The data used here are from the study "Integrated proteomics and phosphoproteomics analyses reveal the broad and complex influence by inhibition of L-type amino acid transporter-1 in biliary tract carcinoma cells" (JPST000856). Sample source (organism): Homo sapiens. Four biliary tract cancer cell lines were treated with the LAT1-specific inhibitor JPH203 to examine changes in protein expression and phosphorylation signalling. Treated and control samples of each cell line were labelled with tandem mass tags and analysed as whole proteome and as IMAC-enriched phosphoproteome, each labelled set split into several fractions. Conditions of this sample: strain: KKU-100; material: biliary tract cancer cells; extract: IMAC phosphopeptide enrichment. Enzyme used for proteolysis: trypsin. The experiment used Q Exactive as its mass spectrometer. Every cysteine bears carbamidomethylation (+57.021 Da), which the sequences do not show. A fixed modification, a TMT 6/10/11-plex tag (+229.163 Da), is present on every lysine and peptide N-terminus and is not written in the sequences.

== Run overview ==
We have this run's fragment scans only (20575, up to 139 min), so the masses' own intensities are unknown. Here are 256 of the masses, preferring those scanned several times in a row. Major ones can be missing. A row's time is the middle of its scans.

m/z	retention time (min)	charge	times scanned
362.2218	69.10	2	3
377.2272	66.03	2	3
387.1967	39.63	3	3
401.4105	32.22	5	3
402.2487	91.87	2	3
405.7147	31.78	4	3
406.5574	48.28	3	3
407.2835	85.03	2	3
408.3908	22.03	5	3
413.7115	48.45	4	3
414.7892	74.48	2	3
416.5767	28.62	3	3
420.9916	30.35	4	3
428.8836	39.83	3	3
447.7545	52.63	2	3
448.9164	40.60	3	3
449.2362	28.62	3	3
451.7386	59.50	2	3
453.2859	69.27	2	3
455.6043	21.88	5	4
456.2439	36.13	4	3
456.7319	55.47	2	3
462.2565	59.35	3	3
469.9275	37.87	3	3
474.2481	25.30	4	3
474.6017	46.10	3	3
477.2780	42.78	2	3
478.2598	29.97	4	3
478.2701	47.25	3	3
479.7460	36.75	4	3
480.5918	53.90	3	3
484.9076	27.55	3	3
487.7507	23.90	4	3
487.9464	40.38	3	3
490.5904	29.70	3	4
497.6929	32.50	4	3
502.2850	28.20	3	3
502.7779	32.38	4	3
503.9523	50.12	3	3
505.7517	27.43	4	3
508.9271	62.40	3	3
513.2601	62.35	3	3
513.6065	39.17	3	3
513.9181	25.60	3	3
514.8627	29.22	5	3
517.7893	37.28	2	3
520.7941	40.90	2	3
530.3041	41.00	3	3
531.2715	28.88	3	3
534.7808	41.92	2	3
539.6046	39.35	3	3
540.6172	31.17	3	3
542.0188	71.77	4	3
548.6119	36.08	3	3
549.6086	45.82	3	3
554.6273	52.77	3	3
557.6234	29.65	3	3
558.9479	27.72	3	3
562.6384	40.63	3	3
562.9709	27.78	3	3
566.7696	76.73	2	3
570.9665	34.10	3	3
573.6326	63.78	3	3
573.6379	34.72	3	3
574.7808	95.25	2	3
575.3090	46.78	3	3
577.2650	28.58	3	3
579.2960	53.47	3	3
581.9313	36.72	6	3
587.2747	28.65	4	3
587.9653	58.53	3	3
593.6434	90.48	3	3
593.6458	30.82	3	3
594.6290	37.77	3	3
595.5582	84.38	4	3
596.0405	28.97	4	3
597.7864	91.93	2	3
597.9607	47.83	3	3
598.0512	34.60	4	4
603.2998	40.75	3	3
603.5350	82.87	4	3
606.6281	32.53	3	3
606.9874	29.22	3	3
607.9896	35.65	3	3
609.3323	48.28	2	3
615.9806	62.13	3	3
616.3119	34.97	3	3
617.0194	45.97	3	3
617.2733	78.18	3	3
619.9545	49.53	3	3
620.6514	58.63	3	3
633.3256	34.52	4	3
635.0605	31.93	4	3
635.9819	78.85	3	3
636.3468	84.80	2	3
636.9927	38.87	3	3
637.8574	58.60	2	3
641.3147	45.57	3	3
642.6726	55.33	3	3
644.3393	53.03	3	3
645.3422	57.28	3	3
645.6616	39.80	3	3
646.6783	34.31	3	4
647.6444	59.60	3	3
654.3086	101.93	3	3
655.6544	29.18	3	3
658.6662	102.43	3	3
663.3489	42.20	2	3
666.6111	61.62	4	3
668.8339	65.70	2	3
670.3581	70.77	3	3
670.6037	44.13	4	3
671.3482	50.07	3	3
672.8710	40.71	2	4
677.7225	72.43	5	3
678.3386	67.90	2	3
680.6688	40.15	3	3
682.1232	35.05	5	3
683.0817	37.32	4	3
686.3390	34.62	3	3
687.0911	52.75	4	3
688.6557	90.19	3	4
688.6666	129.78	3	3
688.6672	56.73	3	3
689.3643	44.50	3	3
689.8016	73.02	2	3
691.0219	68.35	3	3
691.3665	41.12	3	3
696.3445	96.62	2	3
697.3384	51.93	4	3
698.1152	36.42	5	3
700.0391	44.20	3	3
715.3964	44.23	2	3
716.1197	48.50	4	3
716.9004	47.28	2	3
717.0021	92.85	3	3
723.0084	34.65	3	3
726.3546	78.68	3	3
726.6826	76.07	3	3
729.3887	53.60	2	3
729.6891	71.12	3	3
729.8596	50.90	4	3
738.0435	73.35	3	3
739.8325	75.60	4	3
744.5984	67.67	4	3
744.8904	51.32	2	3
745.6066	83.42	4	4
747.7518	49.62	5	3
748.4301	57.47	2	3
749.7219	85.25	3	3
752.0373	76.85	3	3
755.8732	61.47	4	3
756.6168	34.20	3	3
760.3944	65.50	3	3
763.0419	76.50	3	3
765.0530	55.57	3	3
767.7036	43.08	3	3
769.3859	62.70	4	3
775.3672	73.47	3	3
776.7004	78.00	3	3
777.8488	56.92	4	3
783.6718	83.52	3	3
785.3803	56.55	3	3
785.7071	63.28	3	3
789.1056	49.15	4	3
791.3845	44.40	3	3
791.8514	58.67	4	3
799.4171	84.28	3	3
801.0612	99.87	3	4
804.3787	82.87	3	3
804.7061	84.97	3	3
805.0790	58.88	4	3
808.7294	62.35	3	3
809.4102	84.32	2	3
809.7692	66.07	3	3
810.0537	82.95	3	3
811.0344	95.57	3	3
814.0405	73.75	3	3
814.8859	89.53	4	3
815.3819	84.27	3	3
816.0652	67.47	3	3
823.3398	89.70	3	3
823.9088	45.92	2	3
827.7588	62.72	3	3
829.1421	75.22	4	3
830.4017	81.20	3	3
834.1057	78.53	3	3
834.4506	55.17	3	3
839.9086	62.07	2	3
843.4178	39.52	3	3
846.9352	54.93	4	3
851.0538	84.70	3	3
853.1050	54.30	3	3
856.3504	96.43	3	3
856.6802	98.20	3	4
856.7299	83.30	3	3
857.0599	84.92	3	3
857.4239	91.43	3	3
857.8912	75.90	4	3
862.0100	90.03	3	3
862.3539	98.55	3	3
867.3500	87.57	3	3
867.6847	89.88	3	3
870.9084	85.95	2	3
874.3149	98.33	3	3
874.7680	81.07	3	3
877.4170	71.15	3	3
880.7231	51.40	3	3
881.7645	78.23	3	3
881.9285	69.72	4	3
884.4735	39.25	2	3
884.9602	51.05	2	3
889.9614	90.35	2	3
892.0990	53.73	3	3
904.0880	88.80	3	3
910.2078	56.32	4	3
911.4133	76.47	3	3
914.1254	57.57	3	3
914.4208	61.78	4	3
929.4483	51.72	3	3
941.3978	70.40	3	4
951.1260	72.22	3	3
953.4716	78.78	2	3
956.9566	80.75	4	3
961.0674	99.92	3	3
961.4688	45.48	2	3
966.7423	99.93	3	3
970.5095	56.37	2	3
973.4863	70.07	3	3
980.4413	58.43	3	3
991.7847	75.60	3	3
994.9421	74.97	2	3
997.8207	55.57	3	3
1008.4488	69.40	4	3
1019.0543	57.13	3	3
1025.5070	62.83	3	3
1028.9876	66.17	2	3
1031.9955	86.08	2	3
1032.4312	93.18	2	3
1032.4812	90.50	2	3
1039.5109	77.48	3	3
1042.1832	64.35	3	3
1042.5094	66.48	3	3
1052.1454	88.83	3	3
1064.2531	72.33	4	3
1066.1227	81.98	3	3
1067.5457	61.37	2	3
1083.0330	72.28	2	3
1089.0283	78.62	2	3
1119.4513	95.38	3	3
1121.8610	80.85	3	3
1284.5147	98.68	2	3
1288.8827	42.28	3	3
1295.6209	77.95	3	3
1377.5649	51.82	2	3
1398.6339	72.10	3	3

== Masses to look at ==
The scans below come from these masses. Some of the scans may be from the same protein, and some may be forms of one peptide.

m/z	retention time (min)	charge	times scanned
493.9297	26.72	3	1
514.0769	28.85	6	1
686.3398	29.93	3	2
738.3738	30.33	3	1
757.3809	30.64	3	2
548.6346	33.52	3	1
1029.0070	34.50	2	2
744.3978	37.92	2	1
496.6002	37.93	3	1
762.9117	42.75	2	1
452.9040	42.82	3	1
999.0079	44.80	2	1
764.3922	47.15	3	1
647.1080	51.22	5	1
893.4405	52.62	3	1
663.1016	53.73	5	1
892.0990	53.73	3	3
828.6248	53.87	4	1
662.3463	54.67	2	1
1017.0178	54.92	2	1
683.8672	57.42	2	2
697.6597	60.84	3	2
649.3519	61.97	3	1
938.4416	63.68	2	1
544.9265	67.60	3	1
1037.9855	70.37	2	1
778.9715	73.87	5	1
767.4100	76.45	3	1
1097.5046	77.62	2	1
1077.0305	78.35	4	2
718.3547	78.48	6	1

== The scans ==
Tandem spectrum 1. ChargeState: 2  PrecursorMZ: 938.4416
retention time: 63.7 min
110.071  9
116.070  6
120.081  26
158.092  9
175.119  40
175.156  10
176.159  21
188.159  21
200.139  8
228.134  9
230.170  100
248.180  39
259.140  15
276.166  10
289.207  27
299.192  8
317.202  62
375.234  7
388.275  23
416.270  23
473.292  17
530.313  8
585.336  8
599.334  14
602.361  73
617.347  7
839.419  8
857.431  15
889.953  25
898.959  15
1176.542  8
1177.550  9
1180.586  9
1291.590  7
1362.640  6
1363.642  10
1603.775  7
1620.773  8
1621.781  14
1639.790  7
Peak identities: 175.119 is y1 +R; 276.166 is y2 +T; 375.234 is y3 +V; 602.361 is y5 +NL; 317.202 is b1 +S; 416.270 is b2 +V; 473.292 is b3 +G; 530.313 is b4 +G; 617.347 is b5 +S; 158.092 is y1-NH3; 259.140 is y2-NH3; 585.336 is y5-NH3; 1362.640 is y15-H3PO4; 599.334 is b5-H2O; 857.431 is b9-H3PO4; 1176.542 is b12-H3PO4; 289.207 is a1; 388.275 is a2; 200.139 is internal-NL-CO; 228.134 is internal-NL; 120.081 is immonium F; 230.170 is intact tag; 1177.550 is b12-H3PO4 isotope; 1363.642 is y15-H3PO4 isotope
First choice: SVGGSGGGS[Phospho]FGDNLVTR [probable] or SVGGS[Phospho]GGGSFGDNLVTR [outside chance]
Positional isomers that this scan does not fully resolve.

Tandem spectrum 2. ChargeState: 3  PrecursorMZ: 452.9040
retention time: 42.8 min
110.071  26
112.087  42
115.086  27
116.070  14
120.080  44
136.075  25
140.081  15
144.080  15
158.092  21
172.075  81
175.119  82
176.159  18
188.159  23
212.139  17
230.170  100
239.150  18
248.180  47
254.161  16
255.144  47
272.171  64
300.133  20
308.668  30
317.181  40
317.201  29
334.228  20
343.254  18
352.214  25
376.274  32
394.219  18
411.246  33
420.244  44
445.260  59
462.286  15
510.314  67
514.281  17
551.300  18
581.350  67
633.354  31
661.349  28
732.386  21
Peak identities: 175.119 is y1 +R; 272.171 is y2 +P; 317.201 is b1 +S; 445.260 is b2 +Q; 158.092 is y1-NH3; 254.161 is y2-H2O; 255.144 is y2-NH3; 411.246 is y3-NH3; 510.314 is y4-NH3; 581.350 is y5-NH3; 514.281 is b3-H3PO4; 661.349 is b4-H3PO4; 732.386 is b5-H3PO4; 420.244 is prec-H3PO4^3; 112.087 is immonium R-NH3; 120.080 is immonium F; 230.170 is intact tag
First choice: SQS[Phospho]FAVRPR [secure]

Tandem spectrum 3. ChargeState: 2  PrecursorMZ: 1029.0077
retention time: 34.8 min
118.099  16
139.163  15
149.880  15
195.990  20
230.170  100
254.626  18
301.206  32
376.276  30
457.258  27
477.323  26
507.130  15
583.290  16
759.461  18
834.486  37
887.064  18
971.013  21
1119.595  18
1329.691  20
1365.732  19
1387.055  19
Peak identities: 376.276 is y1 +K; 477.323 is y2 +T; 834.486 is y7; 1365.732 is y12; 301.206 is b1 +A; 759.461 is y6-H2O; 457.258 is b3-H3PO4; 230.170 is intact tag
First choice: ASS[Phospho]HSSQTQGGGSVTK [uncertain] or AS[Phospho]SHSSQTQGGGSVTK [outside chance] or ASSHSS[Phospho]QTQGGGSVTK [outside chance] or ASSHS[Phospho]SQTQGGGSVTK [outside chance]
Positional isomers that this scan does not fully resolve.

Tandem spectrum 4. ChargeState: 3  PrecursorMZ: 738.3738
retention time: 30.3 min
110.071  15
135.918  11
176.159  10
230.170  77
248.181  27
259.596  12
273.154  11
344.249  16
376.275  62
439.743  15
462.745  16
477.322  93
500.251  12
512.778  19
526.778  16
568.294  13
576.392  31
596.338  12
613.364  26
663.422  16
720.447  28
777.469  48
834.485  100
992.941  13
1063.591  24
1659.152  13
Peak identities: 376.275 is y1 +K; 477.322 is y2 +T; 576.392 is y3 +V; 663.422 is y4 +S; 720.447 is y5 +G; 777.469 is y6 +G; 834.485 is y7 +G; 1063.591 is y9 +TQ; 596.338 is y10^2 +Q; 613.364 is b4-H2O; 462.745 is b7-H3PO4^2; 526.778 is b8-H3PO4^2; 110.071 is immonium H; 230.170 is intact tag
First choice: RASSHSS[Phospho]QTQGGGSVTK [uncertain] or RASS[Phospho]HSSQTQGGGSVTK [outside chance] or RAS[Phospho]SHSSQTQGGGSVTK [outside chance] or RASSHS[Phospho]SQTQGGGSVTK [outside chance]
Positional isomers that this scan does not fully resolve.

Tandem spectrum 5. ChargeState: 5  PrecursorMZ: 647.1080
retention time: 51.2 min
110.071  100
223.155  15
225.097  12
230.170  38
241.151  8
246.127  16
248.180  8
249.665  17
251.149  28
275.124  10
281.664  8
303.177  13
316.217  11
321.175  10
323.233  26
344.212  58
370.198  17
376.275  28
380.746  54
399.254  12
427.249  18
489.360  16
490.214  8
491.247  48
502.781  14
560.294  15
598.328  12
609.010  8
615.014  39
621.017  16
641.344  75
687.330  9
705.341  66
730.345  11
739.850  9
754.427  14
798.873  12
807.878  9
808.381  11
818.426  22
Peak identities: 376.275 is y1 +K; 489.360 is y2 +L; 323.233 is y3^2 +R; 380.746 is y4^2 +D; 502.781 is y6^2 +ED; 560.294 is y7^2 +D; 344.212 is b1 +N; 491.247 is b2 +M[Oxidation]; 705.341 is b4 +VD; 818.426 is b5 +L; 807.878 is y12-H3PO4^2; 427.249 is b2-CH4SO; 641.344 is b4-CH4SO; 687.330 is b4-H2O; 754.427 is b5-CH4SO; 316.217 is a1; 223.155 is internal-HL-CO; 251.149 is internal-HL; 275.124 is internal-HH; 490.214 is internal-NTHH; 110.071 is immonium H; 230.170 is intact tag; 808.381 is y12-H3PO4^2 isotope
First choice: NM[Oxidation]VDLVNTHHLHS[Phospho]SSDDEDDRLK [outside chance] or NM[Oxidation]VDLVNTHHLHSS[Phospho]SDDEDDRLK [outside chance] or NM[Oxidation]VDLVNTHHLHSSS[Phospho]DDEDDRLK [outside chance] or NM[Oxidation]VDLVNT[Phospho]HHLHSSSDDEDDRLK [outside chance]
Positional isomers that this scan does not fully resolve.

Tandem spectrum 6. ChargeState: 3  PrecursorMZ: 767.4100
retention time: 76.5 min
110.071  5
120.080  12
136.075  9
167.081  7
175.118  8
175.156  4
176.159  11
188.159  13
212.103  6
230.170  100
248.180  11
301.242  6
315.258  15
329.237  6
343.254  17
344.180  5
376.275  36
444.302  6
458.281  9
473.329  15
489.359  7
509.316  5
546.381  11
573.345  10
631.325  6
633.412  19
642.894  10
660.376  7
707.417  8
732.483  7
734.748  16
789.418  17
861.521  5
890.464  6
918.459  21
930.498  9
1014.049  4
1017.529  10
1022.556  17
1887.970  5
Peak identities: 376.275 is y1 +K; 489.359 is y2 +I; 546.381 is y3 +G; 633.412 is y4 +S; 732.483 is y5 +V; 861.521 is y6 +E; 509.316 is y7^2 +R; 343.254 is b1 +I; 444.302 is b2 +T; 573.345 is b3 +E; 660.376 is b4 +S; 789.418 is b5 +E; 918.459 is b6 +E; 1017.529 is b7 +V; 642.894 is y10-H3PO4^2; 707.417 is y11-H3PO4^2; 930.498 is y15-H3PO4^2; 315.258 is a1; 890.464 is a6; 734.748 is prec-H3PO4^3; 230.170 is intact tag
First choice: ITESEEVVS[Phospho]REVSGIK [secure]

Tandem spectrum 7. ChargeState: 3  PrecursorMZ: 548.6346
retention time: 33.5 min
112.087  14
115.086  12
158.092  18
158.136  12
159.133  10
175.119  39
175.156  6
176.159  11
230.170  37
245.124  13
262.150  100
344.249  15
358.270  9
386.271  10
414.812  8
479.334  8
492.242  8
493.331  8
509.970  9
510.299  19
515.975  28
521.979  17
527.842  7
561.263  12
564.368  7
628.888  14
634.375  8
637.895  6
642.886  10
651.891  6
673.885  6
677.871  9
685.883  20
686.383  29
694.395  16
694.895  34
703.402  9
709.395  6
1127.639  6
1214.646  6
Peak identities: 175.119 is y1 +R; 262.150 is y2 +S; 492.242 is y4 +TE; 386.271 is b1 +R; 493.331 is b4^2 +KLE; 158.092 is y1-NH3; 245.124 is y2-NH3; 561.263 is y5-H3PO4; 527.842 is b5-H3PO4^2; 642.886 is b7-H3PO4^2; 515.975 is prec-H3PO4^3; 112.087 is immonium R-NH3; 230.170 is intact tag
First choice: RKLES[Phospho]TESR [secure]

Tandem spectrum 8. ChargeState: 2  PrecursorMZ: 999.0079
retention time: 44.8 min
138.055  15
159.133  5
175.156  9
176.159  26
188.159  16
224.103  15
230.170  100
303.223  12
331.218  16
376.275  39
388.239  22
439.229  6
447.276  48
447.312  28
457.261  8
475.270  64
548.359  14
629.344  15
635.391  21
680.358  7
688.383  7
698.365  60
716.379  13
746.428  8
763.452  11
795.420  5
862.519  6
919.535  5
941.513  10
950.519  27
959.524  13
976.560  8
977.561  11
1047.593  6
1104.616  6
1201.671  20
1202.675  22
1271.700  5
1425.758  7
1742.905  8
Peak identities: 376.275 is y1 +K; 447.312 is y2 +A; 548.359 is y3 +T; 635.391 is y4 +S; 763.452 is y5 +Q; 862.519 is y6 +V; 919.535 is y7 +G; 976.560 is y8 +G; 1047.593 is y9 +A; 1104.616 is y10 +G; 1201.671 is y11 +P; 331.218 is b1 +T; 388.239 is b2 +G; 475.270 is b3 +S; 629.344 is b5 +PG; 746.428 is y5-NH3; 457.261 is b3-H2O; 698.365 is b6-H3PO4; 795.420 is b7-H3PO4; 303.223 is a1; 447.276 is a3; 439.229 is internal-PGAGGV; 230.170 is intact tag; 1202.675 is y11 isotope
First choice: TGSPGS[Phospho]PGAGGVQSTAK [secure]

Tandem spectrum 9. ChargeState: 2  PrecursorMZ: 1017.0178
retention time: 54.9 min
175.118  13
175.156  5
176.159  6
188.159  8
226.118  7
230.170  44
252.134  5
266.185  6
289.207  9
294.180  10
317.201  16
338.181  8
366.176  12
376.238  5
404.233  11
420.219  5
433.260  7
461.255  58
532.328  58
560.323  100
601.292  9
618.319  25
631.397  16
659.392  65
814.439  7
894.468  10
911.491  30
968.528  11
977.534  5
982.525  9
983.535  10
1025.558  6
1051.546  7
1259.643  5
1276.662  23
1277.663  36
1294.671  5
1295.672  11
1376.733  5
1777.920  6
Peak identities: 175.118 is y1 +R; 420.219 is y4 +ASS; 618.319 is y6 +PT; 814.439 is y8 +PV; 911.491 is y9 +P; 982.525 is y10 +A; 317.201 is b1 +S; 404.233 is b2 +S; 461.255 is b3 +G; 560.323 is b4 +V; 659.392 is b5 +V; 601.292 is y6-NH3; 894.468 is y9-NH3; 1051.546 is y11-H3PO4; 1276.662 is y13-H3PO4; 289.207 is a1; 376.238 is a2; 433.260 is a3; 532.328 is a4; 631.397 is a5; 226.118 is internal-PQ; 294.180 is internal-PPV; 230.170 is intact tag; 983.535 is y10 isotope
First choice: SSGVVPQS[Phospho]APPVPTASSR [secure]

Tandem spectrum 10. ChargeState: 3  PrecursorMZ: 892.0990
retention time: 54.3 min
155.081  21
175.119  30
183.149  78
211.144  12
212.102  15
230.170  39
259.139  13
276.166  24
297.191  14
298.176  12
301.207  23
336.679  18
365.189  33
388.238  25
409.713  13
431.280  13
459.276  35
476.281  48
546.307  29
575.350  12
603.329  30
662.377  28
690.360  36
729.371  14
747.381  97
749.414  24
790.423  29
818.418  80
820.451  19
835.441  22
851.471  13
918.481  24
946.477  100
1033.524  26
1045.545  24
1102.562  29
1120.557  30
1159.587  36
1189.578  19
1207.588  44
Peak identities: 175.119 is y1 +R; 276.166 is y2 +T; 476.281 is y4 +TV; 575.350 is y5 +V; 662.377 is y6 +S; 749.414 is y7 +S; 820.451 is y8 +A; 301.207 is b1 +A; 388.238 is b2 +S; 459.276 is b3 +A; 546.307 is b4 +S; 603.329 is b5 +G; 690.360 is b6 +S; 747.381 is b7 +G; 818.418 is b8 +A; 946.477 is b9 +Q; 1045.545 is b10 +V; 1102.562 is b11 +G; 1159.587 is b12 +G; 259.139 is y2-NH3; 1033.524 is y11-H3PO4; 1120.557 is y12-H3PO4; 1207.588 is y13-H3PO4; 729.371 is b7-H2O; 431.280 is a3; 790.423 is a8; 918.481 is a9; 155.081 is internal-GP; 183.149 is internal-PI-CO; 211.144 is internal-PI; 212.102 is internal-GGP; 298.176 is internal-PIS; 230.170 is intact tag
First choice: ASASGSGAQVGGPISSGSS[Phospho]ASSVTVTR [uncertain] or ASASGSGAQVGGPISSGS[Phospho]SASSVTVTR [outside chance]
Positional isomers that this scan does not fully resolve.

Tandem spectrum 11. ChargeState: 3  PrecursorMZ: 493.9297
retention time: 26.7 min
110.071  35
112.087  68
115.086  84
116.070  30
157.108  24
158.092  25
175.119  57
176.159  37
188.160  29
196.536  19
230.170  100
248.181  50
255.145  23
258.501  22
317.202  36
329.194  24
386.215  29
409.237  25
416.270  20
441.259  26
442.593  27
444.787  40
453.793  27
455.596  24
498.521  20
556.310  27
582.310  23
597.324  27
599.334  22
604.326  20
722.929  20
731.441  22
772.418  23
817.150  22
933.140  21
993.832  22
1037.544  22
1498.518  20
Peak identities: no assignments
First choice: unidentified

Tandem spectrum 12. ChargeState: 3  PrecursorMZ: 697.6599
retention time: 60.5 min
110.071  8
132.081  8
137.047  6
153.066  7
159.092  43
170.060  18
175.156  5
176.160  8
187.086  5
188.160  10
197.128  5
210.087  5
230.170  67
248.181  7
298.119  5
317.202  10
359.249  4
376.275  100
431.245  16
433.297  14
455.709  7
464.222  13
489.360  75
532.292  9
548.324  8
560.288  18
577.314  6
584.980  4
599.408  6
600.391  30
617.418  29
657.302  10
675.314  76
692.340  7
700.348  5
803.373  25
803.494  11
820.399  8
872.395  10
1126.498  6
Peak identities: 376.275 is y1 +K; 489.360 is y2 +I; 617.418 is y3 +Q; 803.494 is y4 +W; 317.202 is b1 +S; 431.245 is b2 +N; 560.288 is b3 +E; 675.314 is b4 +D; 803.373 is b5 +Q; 359.249 is y1-NH3; 599.408 is y3-H2O; 600.391 is y3-NH3; 657.302 is b4-H2O; 872.395 is b6-H3PO4; 532.292 is a3; 159.092 is immonium W; 230.170 is intact tag
First choice: SNEDQS[Phospho]M[Oxidation]GNWQIK [secure]

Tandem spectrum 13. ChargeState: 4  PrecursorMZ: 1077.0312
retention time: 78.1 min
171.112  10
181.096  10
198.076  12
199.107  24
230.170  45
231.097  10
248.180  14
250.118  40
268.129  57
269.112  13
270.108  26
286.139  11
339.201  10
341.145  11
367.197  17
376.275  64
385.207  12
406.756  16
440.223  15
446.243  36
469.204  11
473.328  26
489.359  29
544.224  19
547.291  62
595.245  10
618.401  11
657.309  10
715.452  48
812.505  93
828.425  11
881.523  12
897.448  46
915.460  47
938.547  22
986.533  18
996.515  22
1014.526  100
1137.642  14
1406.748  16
Peak identities: 376.275 is y1 +K; 489.359 is y2 +L; 618.401 is y3 +E; 715.452 is y4 +P; 812.505 is y5 +P; 406.756 is y5^2; 446.243 is b2 +TD; 547.291 is b3 +T; 828.425 is b6 +PPS; 915.460 is b7 +S; 1014.526 is b8 +V; 881.523 is y6-H3PO4; 938.547 is y7-H3PO4; 1137.642 is y9-H3PO4; 1406.748 is y12-H3PO4; 897.448 is b7-H2O; 996.515 is b8-H2O; 986.533 is a8; 171.112 is internal-TP-CO; 181.096 is internal-TP-H2O; 199.107 is internal-TP; 231.097 is internal-TE; 268.129 is internal-PTS-H2O; 270.108 is internal-PGD; 286.139 is internal-PTS; 341.145 is internal-PGDA; 385.207 is internal-SVPT; 469.204 is internal-PGDAQ; 544.224 is internal-PSTEE; 657.309 is internal-PSTEEI; 230.170 is intact tag
First choice: TDTPPSSVPTSVISTPSTEEIQSETPGDAQGS[Phospho]PPELK [probable]

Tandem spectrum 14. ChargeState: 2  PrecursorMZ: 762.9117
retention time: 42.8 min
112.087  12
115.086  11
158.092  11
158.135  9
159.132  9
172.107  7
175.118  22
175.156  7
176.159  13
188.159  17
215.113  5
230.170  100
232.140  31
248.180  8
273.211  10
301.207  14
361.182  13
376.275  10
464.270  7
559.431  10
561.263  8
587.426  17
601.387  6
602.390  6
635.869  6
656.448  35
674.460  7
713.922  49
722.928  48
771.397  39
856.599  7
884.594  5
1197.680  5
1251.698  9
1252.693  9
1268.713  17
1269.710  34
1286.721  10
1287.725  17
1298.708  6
Peak identities: 175.118 is y1 +R; 232.140 is y2 +G; 361.182 is y3 +E; 561.263 is y5 +AE; 771.397 is y7 +PL; 587.426 is b1 +K; 158.092 is y1-NH3; 215.113 is y2-NH3; 656.448 is b2-H3PO4; 559.431 is a1; 713.922 is prec-H3PO4^2; 112.087 is immonium R-NH3; 230.170 is intact tag
First choice: KS[Phospho]PLAEEGR [secure]

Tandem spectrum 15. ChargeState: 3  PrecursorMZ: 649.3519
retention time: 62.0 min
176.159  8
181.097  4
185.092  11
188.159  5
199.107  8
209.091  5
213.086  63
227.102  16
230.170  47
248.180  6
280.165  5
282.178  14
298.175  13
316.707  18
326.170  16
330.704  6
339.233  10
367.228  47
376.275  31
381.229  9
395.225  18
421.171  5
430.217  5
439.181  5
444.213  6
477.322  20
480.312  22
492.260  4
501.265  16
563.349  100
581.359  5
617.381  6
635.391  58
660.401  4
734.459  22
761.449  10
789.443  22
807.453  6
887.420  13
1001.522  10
Peak identities: 376.275 is y1 +K; 477.322 is y2 +T; 635.391 is y4 +AS; 734.459 is y5 +V; 367.228 is b1 +H; 480.312 is b2 +L; 887.420 is b5 +T[Phospho]PE; 444.213 is b5^2; 617.381 is y4-H2O; 563.349 is b3-H3PO4; 282.178 is b3-H3PO4^2; 660.401 is b4-H3PO4; 330.704 is b4-H3PO4^2; 789.443 is b5-H3PO4; 395.225 is b5-H3PO4^2; 1001.522 is b7-H3PO4; 501.265 is b7-H3PO4^2; 339.233 is a1; 185.092 is internal-PD-CO; 199.107 is internal-PE-CO; 209.091 is internal-PE-H2O; 213.086 is internal-PD; 227.102 is internal-PE; 326.170 is internal-PDI; 439.181 is internal-PEPD; 230.170 is intact tag
First choice: HLT[Phospho]PEPDIVASTK [secure]

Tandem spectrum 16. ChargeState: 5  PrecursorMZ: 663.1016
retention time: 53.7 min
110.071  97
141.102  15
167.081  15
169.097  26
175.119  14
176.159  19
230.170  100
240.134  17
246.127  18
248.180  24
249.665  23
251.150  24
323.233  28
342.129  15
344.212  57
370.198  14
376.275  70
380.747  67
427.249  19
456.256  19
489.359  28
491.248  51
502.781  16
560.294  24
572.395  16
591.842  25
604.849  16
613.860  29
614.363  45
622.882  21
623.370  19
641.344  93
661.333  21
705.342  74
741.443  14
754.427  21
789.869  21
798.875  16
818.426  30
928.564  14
Peak identities: 376.275 is y1 +K; 489.359 is y2 +L; 323.233 is y3^2 +R; 380.747 is y4^2 +D; 502.781 is y6^2 +ED; 560.294 is y7^2 +D; 344.212 is b1 +N; 491.248 is b2 +M[Oxidation]; 705.342 is b4 +VD; 818.426 is b5 +L; 427.249 is b2-CH4SO; 641.344 is b4-CH4SO; 754.427 is b5-CH4SO; 251.150 is internal-HL; 110.071 is immonium H; 230.170 is intact tag
First choice: NM[Oxidation]VDLVNTHHLHS[Phospho]S[Phospho]SDDEDDRLK [outside chance] or NM[Oxidation]VDLVNT[Phospho]HHLHS[Phospho]SSDDEDDRLK [outside chance] or NM[Oxidation]VDLVNT[Phospho]HHLHSS[Phospho]SDDEDDRLK [outside chance] or NM[Oxidation]VDLVNTHHLHS[Phospho]SS[Phospho]DDEDDRLK [outside chance]
Positional isomers that this scan does not fully resolve.

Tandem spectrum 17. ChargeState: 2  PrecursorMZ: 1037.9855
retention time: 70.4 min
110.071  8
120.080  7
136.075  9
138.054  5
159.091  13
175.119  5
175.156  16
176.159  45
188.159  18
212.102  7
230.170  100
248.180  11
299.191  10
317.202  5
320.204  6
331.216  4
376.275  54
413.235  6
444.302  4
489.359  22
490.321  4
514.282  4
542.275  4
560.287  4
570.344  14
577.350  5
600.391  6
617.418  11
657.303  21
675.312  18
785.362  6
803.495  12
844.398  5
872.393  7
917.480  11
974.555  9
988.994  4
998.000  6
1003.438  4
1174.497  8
Compared with scan 12, the neutral mass is about 16.00 Da lighter. The peaks in common include scan 12's b1, b3, b4, y1, y2, y3 and y4.
Peak identities: 376.275 is y1 +K; 489.359 is y2 +I; 617.418 is y3 +Q; 803.495 is y4 +W; 974.555 is y6 +GN; 317.202 is b1 +S; 560.287 is b3 +NE; 675.312 is b4 +D; 600.391 is y3-NH3; 413.235 is b2-H2O; 542.275 is b3-H2O; 657.303 is b4-H2O; 785.362 is b5-H2O; 872.393 is b6-H3PO4; 1003.438 is b7-H3PO4; 1174.497 is b9-H3PO4; 988.994 is prec-H3PO4^2; 159.091 is immonium W; 230.170 is intact tag
First choice: SNEDQS[Phospho]MGNWQIK [probable] or S[Phospho]NEDQSMGNWQIK [outside chance]
Positional isomers that this scan does not fully resolve.

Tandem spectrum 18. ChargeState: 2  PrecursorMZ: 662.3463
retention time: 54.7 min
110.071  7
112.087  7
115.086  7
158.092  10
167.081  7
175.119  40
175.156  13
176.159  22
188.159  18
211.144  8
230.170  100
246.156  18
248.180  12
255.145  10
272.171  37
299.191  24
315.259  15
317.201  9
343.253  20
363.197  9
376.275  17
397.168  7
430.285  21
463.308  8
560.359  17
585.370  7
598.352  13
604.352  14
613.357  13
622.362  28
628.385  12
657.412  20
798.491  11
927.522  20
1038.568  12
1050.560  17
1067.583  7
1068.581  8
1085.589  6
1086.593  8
Peak identities: 175.119 is y1 +R; 585.370 is y5; 927.522 is y9; 397.168 is b1 +S[Phospho]; 158.092 is y1-NH3; 613.357 is prec-H3PO4^2; 112.087 is immonium R-NH3; 230.170 is intact tag
First choice: S[Phospho]PGTSPLLSR [probable]

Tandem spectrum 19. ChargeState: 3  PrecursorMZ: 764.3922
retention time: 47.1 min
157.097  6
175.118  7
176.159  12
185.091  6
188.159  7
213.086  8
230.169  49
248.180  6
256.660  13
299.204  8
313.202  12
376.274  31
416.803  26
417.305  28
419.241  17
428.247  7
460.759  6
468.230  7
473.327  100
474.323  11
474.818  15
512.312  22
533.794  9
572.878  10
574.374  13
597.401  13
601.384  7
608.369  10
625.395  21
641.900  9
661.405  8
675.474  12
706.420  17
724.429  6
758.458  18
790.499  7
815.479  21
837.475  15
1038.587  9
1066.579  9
Peak identities: 376.274 is y1 +K; 473.327 is y2 +P; 574.374 is y3 +T; 661.405 is y4 +S; 758.458 is y5 +P; 815.479 is y6 +G; 468.230 is b6^2; 512.312 is b3-H3PO4; 256.660 is b3-H3PO4^2; 625.395 is b4-H3PO4; 313.202 is b4-H3PO4^2; 837.475 is b6-H3PO4; 419.241 is b6-H3PO4^2; 1066.579 is b8-H3PO4; 533.794 is b8-H3PO4^2; 157.097 is internal-PS-CO; 185.091 is internal-PS; 213.086 is internal-PD; 230.169 is intact tag
First choice: RGS[Phospho]LPDTQPSQGPSTPK [probable]

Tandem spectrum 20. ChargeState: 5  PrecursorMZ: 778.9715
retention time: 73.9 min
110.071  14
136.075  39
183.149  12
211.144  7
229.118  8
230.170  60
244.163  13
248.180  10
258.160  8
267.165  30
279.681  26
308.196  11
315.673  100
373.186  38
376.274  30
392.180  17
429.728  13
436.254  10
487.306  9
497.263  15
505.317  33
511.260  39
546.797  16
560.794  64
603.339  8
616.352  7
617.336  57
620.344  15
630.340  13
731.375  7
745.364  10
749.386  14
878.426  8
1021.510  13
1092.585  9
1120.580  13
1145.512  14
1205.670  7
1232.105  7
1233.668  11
Peak identities: 376.274 is y1 +K; 505.317 is y2 +E; 620.344 is y3 +D; 749.386 is y4 +E; 878.426 is y5 +E; 258.160 is b2^2 +RE; 630.340 is b3 +N[Deamidated]; 315.673 is b3^2; 745.364 is b4 +D; 373.186 is b4^2; 429.728 is b5^2 +L; 487.306 is y2-H2O; 731.375 is y4-H2O; 183.149 is internal-LP-CO; 211.144 is internal-LP; 229.118 is internal-DL; 308.196 is internal-LPP; 436.254 is internal-PPLQ; 616.352 is internal-EEK; 110.071 is immonium H; 136.075 is immonium Y; 230.170 is intact tag
First choice: REN[Deamidated]DLY[Phospho]VLPPLQEEEKHS[Phospho]SEEEDEK [probable]

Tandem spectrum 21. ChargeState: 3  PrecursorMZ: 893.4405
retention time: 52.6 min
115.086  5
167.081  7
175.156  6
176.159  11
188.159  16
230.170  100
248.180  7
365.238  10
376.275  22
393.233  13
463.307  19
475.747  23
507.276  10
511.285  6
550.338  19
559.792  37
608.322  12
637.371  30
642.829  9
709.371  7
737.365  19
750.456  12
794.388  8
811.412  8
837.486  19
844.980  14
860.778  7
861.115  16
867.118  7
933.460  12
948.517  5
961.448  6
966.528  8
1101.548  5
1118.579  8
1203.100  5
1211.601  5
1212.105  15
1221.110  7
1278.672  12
Peak identities: 376.275 is y1 +K; 463.307 is y2 +S; 550.338 is y3 +S; 637.371 is y4 +S; 750.456 is y5 +L; 837.486 is y6 +S; 966.528 is y7 +E; 1278.672 is y10 +PSQ; 393.233 is b1 +Y; 507.276 is b2 +N; 608.322 is b3 +T; 737.365 is b4 +E; 794.388 is b5 +G; 475.747 is b6^2 +R; 948.517 is y7-H2O; 933.460 is b6-NH3; 1118.579 is b8-H3PO4; 559.792 is b8-H3PO4^2; 365.238 is a1; 709.371 is a4; 860.778 is prec-H3PO4^3; 230.170 is intact tag; 861.115 is prec-H3PO4^3 isotope
First choice: YNTEGRVS[Phospho]PSPSQESLSSSK [secure]

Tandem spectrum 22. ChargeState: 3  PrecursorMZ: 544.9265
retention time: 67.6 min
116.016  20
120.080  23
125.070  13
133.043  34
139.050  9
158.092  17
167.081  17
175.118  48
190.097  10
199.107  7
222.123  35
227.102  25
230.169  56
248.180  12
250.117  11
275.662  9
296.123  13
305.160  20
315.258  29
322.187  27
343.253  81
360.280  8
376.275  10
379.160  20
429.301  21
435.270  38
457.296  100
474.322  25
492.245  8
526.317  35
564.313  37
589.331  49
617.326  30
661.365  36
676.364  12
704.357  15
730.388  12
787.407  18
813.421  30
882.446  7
Peak identities: 175.118 is y1 +R; 322.187 is y2 +F; 435.270 is y3 +I; 564.313 is y4 +E; 661.365 is y5 +P; 343.253 is b1 +L; 457.296 is b2 +N; 617.326 is b3 +C; 704.357 is b4 +S; 158.092 is y1-NH3; 305.160 is y2-NH3; 730.388 is y6-H3PO4; 315.258 is a1; 429.301 is a2; 589.331 is a3; 676.364 is a4; 199.107 is internal-PE-CO; 227.102 is internal-PE; 120.080 is immonium F; 133.043 is immonium C(cam); 230.169 is intact tag
First choice: LNCSTS[Phospho]PEIFR [probable] or LNCST[Phospho]SPEIFR [outside chance]
Positional isomers that this scan does not fully resolve.

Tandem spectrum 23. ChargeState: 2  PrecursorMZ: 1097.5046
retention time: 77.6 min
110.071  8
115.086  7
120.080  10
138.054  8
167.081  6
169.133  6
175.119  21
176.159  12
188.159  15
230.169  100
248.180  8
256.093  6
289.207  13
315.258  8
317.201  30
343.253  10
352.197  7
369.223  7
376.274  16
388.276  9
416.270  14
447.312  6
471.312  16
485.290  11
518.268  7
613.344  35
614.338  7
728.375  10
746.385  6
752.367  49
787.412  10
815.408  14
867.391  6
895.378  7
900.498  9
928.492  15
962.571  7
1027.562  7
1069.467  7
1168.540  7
Peak identities: 175.119 is y1 +R; 518.268 is y5; 752.367 is y7 +FS; 867.391 is y8 +D; 1069.467 is y10 +AM; 1168.540 is y11 +V; 317.201 is b1 +S; 416.270 is b2 +V; 485.290 is b3-H3PO4; 614.338 is b4-H3PO4; 728.375 is b5-H3PO4; 815.408 is b6-H3PO4; 895.378 is b6-H2O; 928.492 is b7-H3PO4; 1027.562 is b8-H3PO4; 289.207 is a1; 388.276 is a2; 120.080 is immonium F; 230.169 is intact tag
First choice: SVS[Phospho]ENSLVAMDFSGQTGR [favoured] or SVSENS[Phospho]LVAMDFSGQTGR [outside chance]
Positional isomers that this scan does not fully resolve.

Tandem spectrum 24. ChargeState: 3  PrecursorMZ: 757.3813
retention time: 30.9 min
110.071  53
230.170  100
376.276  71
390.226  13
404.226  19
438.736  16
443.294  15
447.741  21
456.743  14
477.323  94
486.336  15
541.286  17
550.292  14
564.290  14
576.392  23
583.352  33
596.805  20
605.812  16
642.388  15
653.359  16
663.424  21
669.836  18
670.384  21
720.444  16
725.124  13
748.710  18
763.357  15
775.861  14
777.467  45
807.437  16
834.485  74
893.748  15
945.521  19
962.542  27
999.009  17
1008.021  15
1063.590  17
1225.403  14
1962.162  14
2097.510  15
Peak identities: 376.276 is y1 +K; 477.323 is y2 +T; 576.392 is y3 +V; 663.424 is y4 +S; 720.444 is y5 +G; 777.467 is y6 +G; 834.485 is y7 +G; 962.542 is y8 +Q; 1063.590 is y9 +T; 443.294 is b2 +GR; 945.521 is y8-NH3; 583.352 is b4-H3PO4; 670.384 is b5-H3PO4; 807.437 is b6-H3PO4; 404.226 is b6-H3PO4^2; 447.741 is b7-H3PO4^2; 605.812 is b10-H3PO4^2; 669.836 is b11-H3PO4^2; 486.336 is a3; 110.071 is immonium H; 230.170 is intact tag
First choice: GRAS[Phospho]SHSSQTQGGGSVTK [favoured] or GRASS[Phospho]HSSQTQGGGSVTK [outside chance]
Positional isomers that this scan does not fully resolve.

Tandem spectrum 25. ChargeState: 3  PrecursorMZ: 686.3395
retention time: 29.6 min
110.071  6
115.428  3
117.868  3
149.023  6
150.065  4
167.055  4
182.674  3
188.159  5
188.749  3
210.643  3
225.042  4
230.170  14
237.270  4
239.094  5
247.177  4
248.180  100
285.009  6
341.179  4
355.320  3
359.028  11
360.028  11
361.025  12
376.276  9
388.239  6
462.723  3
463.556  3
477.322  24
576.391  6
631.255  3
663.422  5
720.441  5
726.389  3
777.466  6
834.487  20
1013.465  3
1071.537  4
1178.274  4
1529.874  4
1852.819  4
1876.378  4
Peak identities: 376.276 is y1 +K; 477.322 is y2 +T; 576.391 is y3 +V; 663.422 is y4 +S; 720.441 is y5 +G; 777.466 is y6 +G; 834.487 is y7 +G; 388.239 is b2 +AS; 341.179 is b5-H3PO4^2; 110.071 is immonium H; 230.170 is intact tag
First choice: ASSHS[Phospho]SQTQGGGSVTK [favoured] or ASS[Phospho]HSSQTQGGGSVTK [outside chance]
Positional isomers that this scan does not fully resolve.

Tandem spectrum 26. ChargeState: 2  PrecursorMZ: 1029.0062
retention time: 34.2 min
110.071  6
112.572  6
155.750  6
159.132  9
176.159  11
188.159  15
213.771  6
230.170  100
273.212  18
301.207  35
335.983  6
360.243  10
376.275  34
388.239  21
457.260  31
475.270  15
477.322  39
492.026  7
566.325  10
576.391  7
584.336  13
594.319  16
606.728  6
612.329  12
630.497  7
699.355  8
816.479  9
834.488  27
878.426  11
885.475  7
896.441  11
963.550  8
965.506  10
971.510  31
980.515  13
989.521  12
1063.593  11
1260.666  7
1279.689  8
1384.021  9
Peak identities: 376.275 is y1 +K; 477.322 is y2 +T; 576.391 is y3 +V; 834.488 is y7; 1063.593 is y9 +TQ; 301.207 is b1 +A; 388.239 is b2 +S; 475.270 is b3 +S; 612.329 is b4 +H; 699.355 is b5 +S; 816.479 is y7-H2O; 1260.666 is y11-H3PO4; 457.260 is b3-H2O; 594.319 is b4-H2O; 896.441 is b7-H3PO4; 273.212 is a1; 360.243 is a2; 584.336 is a4; 110.071 is immonium H; 230.170 is intact tag
First choice: ASSHSS[Phospho]QTQGGGSVTK [probable]

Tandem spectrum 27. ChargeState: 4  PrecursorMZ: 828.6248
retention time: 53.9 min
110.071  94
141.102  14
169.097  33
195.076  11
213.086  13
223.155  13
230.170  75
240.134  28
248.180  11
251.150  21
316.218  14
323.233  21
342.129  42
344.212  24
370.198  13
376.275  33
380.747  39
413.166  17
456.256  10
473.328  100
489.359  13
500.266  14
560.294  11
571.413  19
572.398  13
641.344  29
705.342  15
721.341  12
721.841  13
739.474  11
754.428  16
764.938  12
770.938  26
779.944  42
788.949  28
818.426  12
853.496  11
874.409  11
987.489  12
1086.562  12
Peak identities: 376.275 is y1 +K; 489.359 is y2 +L; 323.233 is y3^2 +R; 380.747 is y4^2 +D; 560.294 is y7^2 +DED; 344.212 is b1 +N; 705.342 is b4 +M[Oxidation]VD; 818.426 is b5 +L; 641.344 is b4-CH4SO; 754.428 is b5-CH4SO; 853.496 is b6-CH4SO; 316.218 is a1; 110.071 is immonium H; 230.170 is intact tag
First choice: NM[Oxidation]VDLVNT[Phospho]HHLHS[Phospho]SSDDEDDRLK [outside chance] or NM[Oxidation]VDLVNTHHLHS[Phospho]S[Phospho]SDDEDDRLK [outside chance] or NM[Oxidation]VDLVNT[Phospho]HHLHSSS[Phospho]DDEDDRLK [outside chance] or NM[Oxidation]VDLVNTHHLHS[Phospho]SS[Phospho]DDEDDRLK [outside chance]
Positional isomers that this scan does not fully resolve.

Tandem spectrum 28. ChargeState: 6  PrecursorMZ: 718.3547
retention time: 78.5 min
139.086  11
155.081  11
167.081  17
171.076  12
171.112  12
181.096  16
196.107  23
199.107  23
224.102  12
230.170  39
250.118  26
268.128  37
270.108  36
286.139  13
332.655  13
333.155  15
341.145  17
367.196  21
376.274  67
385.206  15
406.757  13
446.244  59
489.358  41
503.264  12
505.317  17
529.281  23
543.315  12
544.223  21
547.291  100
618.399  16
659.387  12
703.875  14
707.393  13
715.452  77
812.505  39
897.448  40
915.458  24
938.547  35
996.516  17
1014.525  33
Same neutral mass as scan 13, in a different charge state and at about the same time. The peaks in common include scan 13's b7, b8, y1, y2, y3, y4, y5 and y5^2.
Peak identities: 376.274 is y1 +K; 489.358 is y2 +L; 618.399 is y3 +E; 715.452 is y4 +P; 812.505 is y5 +P; 406.757 is y5^2; 446.244 is b2 +TD; 547.291 is b3 +T; 915.458 is b7; 1014.525 is b8 +V; 938.547 is y7-H3PO4; 703.875 is y12-H3PO4^2; 529.281 is b3-H2O; 897.448 is b7-H2O; 996.516 is b8-H2O; 155.081 is internal-PG; 171.112 is internal-TP-CO; 181.096 is internal-TP-H2O; 199.107 is internal-TP; 268.128 is internal-PTS-H2O; 270.108 is internal-PGD; 286.139 is internal-PTS; 341.145 is internal-PGDA; 385.206 is internal-SVPT; 544.223 is internal-PSTEE; 230.170 is intact tag
First choice: TDTPPSSVPTSVISTPSTEEIQSETPGDAQGS[Phospho]PPELK [probable]

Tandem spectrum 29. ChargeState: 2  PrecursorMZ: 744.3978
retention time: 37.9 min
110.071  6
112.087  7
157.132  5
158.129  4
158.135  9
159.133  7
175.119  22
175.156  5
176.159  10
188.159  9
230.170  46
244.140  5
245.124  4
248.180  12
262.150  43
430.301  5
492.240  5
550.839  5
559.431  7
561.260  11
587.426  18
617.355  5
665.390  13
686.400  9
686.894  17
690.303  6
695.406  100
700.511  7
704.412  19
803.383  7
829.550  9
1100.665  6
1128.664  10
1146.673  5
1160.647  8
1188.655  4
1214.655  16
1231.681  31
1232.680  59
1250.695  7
Relative to scan 7, the neutral mass is about 156.10 Da lighter. The peaks in common include scan 7's y1, y2 and y4.
Peak identities: 175.119 is y1 +R; 262.150 is y2 +S; 492.240 is y4 +TE; 587.426 is b1 +K; 700.511 is b2 +L; 829.550 is b3 +E; 244.140 is y2-H2O; 245.124 is y2-NH3; 561.260 is y5-H3PO4; 690.303 is y6-H3PO4; 803.383 is y7-H3PO4; 1128.664 is b6-H3PO4; 559.431 is a1; 695.406 is prec-H3PO4^2; 112.087 is immonium R-NH3; 230.170 is intact tag
First choice: KLES[Phospho]TESR [probable]

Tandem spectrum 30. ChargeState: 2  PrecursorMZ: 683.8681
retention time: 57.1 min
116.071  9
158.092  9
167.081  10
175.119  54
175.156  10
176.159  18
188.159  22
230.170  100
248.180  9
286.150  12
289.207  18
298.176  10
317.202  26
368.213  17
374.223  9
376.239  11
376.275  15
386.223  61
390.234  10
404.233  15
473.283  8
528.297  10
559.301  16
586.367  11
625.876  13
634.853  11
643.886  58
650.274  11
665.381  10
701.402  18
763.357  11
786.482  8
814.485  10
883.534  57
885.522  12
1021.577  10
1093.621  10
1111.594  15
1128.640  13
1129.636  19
Peak identities: 175.119 is y1 +R; 473.283 is y4 +AVQ; 586.367 is y5 +L; 786.482 is y7 +SI; 883.534 is y8 +P; 317.202 is b1 +S; 158.092 is y1-NH3; 286.150 is y2-NH3; 386.223 is b2-H3PO4; 650.274 is b4-H2O; 763.357 is b5-H2O; 289.207 is a1; 298.176 is internal-PSI; 230.170 is intact tag
First choice: SS[Phospho]PSILAVQR [secure]

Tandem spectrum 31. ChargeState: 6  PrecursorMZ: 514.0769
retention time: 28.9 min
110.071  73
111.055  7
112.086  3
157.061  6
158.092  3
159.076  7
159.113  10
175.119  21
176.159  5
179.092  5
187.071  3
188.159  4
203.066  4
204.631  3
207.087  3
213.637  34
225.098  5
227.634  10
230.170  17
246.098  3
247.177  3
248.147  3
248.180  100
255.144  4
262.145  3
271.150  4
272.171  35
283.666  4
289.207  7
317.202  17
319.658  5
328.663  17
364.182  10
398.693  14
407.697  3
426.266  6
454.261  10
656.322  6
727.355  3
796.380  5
Peak identities: no assignments
First choice: no peptide assigned

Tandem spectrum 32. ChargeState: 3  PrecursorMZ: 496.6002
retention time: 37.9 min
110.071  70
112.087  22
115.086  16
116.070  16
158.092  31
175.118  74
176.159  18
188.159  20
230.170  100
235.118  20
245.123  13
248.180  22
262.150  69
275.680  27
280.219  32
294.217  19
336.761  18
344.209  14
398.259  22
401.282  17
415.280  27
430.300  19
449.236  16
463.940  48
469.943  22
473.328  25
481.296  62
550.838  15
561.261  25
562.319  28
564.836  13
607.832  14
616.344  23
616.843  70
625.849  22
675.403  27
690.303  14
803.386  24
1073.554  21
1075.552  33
Compared with scan 7, this peptide measures about 156.10 Da lighter. Shared peaks include that scan's y1 and y2. Shifted by that mass, divided by the ion's charge: scan 7's b4^2 to 415.280 (b3^2 here).
Peak identities: 175.118 is y1 +R; 262.150 is y2 +S; 294.217 is b1^2 +K; 415.280 is b3^2 +LE; 158.092 is y1-NH3; 245.123 is y2-NH3; 561.261 is y5-H3PO4; 690.303 is y6-H3PO4; 803.386 is y7-H3PO4; 564.836 is b6-H3PO4^2; 463.940 is prec-H3PO4^3; 112.087 is immonium R-NH3; 230.170 is intact tag
First choice: KLEST[Phospho]ESR [uncertain] or KLES[Phospho]TESR [uncertain]
Positional isomers that this scan does not fully resolve.

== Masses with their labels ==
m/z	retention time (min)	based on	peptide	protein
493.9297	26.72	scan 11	unlabelled	-
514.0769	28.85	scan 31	unlabelled	-
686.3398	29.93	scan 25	ASSHS[Phospho]SQTQGGGSVTK (site uncertain)	LMNA
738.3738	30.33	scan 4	RASSHSS[Phospho]QTQGGGSVTK (site uncertain)	LMNA
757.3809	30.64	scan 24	GRAS[Phospho]SHSSQTQGGGSVTK (site uncertain)	LMNA
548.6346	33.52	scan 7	RKLES[Phospho]TESR	LMNA
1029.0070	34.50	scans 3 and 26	ASSHSS[Phospho]QTQGGGSVTK	LMNA
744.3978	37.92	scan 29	KLES[Phospho]TESR	LMNA
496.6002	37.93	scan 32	KLEST[Phospho]ESR (site uncertain)	LMNA
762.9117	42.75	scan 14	KS[Phospho]PLAEEGR	LARP6
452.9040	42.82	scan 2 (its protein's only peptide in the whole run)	SQS[Phospho]FAVRPR	CASKIN1 (rests on one peptide)
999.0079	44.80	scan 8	TGSPGS[Phospho]PGAGGVQSTAK	DYNC1LI2
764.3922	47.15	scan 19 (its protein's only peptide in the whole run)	RGS[Phospho]LPDTQPSQGPSTPK	KIF18B (rests on one peptide)
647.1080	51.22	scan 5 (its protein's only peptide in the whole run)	NM[Oxidation]VDLVNTHHLHS[Phospho]SSDDEDDRLK (site uncertain)	PPP6R1 (rests on one peptide)
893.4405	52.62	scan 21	YNTEGRVS[Phospho]PSPSQESLSSSK	WDR44
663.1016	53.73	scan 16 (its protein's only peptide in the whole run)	NM[Oxidation]VDLVNTHHLHS[Phospho]S[Phospho]SDDEDDRLK (only a guess)	PPP6R1, if the peptide is right (rests on one peptide)
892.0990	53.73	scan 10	ASASGSGAQVGGPISSGSS[Phospho]ASSVTVTR (site uncertain)	LMNA
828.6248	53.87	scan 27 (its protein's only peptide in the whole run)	NM[Oxidation]VDLVNT[Phospho]HHLHS[Phospho]SSDDEDDRLK (only a guess)	PPP6R1, if the peptide is right (rests on one peptide)
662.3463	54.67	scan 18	S[Phospho]PGTSPLLSR	LARP6
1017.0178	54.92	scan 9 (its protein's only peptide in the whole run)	SSGVVPQS[Phospho]APPVPTASSR	ETV3 (rests on one peptide)
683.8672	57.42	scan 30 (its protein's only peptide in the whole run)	SS[Phospho]PSILAVQR	CHD1 (rests on one peptide)
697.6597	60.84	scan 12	SNEDQS[Phospho]M[Oxidation]GNWQIK	LMNA
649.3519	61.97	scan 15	HLT[Phospho]PEPDIVASTK	WDR44
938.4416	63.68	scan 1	SVGGSGGGS[Phospho]FGDNLVTR (site uncertain)	LMNA
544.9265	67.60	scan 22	LNCSTS[Phospho]PEIFR (site uncertain)	LARP6
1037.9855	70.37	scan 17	SNEDQS[Phospho]MGNWQIK (site uncertain)	LMNA
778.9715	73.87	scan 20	REN[Deamidated]DLY[Phospho]VLPPLQEEEKHS[Phospho]SEEEDEK	ERCC5
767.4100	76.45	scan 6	ITESEEVVS[Phospho]REVSGIK	LMNA
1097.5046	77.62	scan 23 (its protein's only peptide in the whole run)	SVS[Phospho]ENSLVAMDFSGQTGR (site uncertain)	GRB10 (rests on one peptide)
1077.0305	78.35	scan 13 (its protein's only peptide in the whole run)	TDTPPSSVPTSVISTPSTEEIQSETPGDAQGS[Phospho]PPELK	CHAF1B (rests on one peptide)
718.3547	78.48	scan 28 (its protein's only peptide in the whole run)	TDTPPSSVPTSVISTPSTEEIQSETPGDAQGS[Phospho]PPELK	CHAF1B (rests on one peptide)

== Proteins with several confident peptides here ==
- Scans 1, 3, 4, 6, 7, 10, 12, 17, 24, 25, 26, 29 and 32: 9 peptides of Prelamin-A/C (LMNA, P02545). These scans cover residues 63-78, 400-417, 419-427, 458-470, 598-624 and 628-644 of its 664 residues.
- Scans 14, 18 and 22: 3 peptides of La-related protein 6 (LARP6, Q9BRS8). These scans cover residues 395-414 and 447-456 of its 491 residues.
- Scans 15 and 21: 2 peptides of WD repeat-containing protein 44 (WDR44, Q5JSH3). These scans cover residues 217-229 and 554-573 of its 913 residues.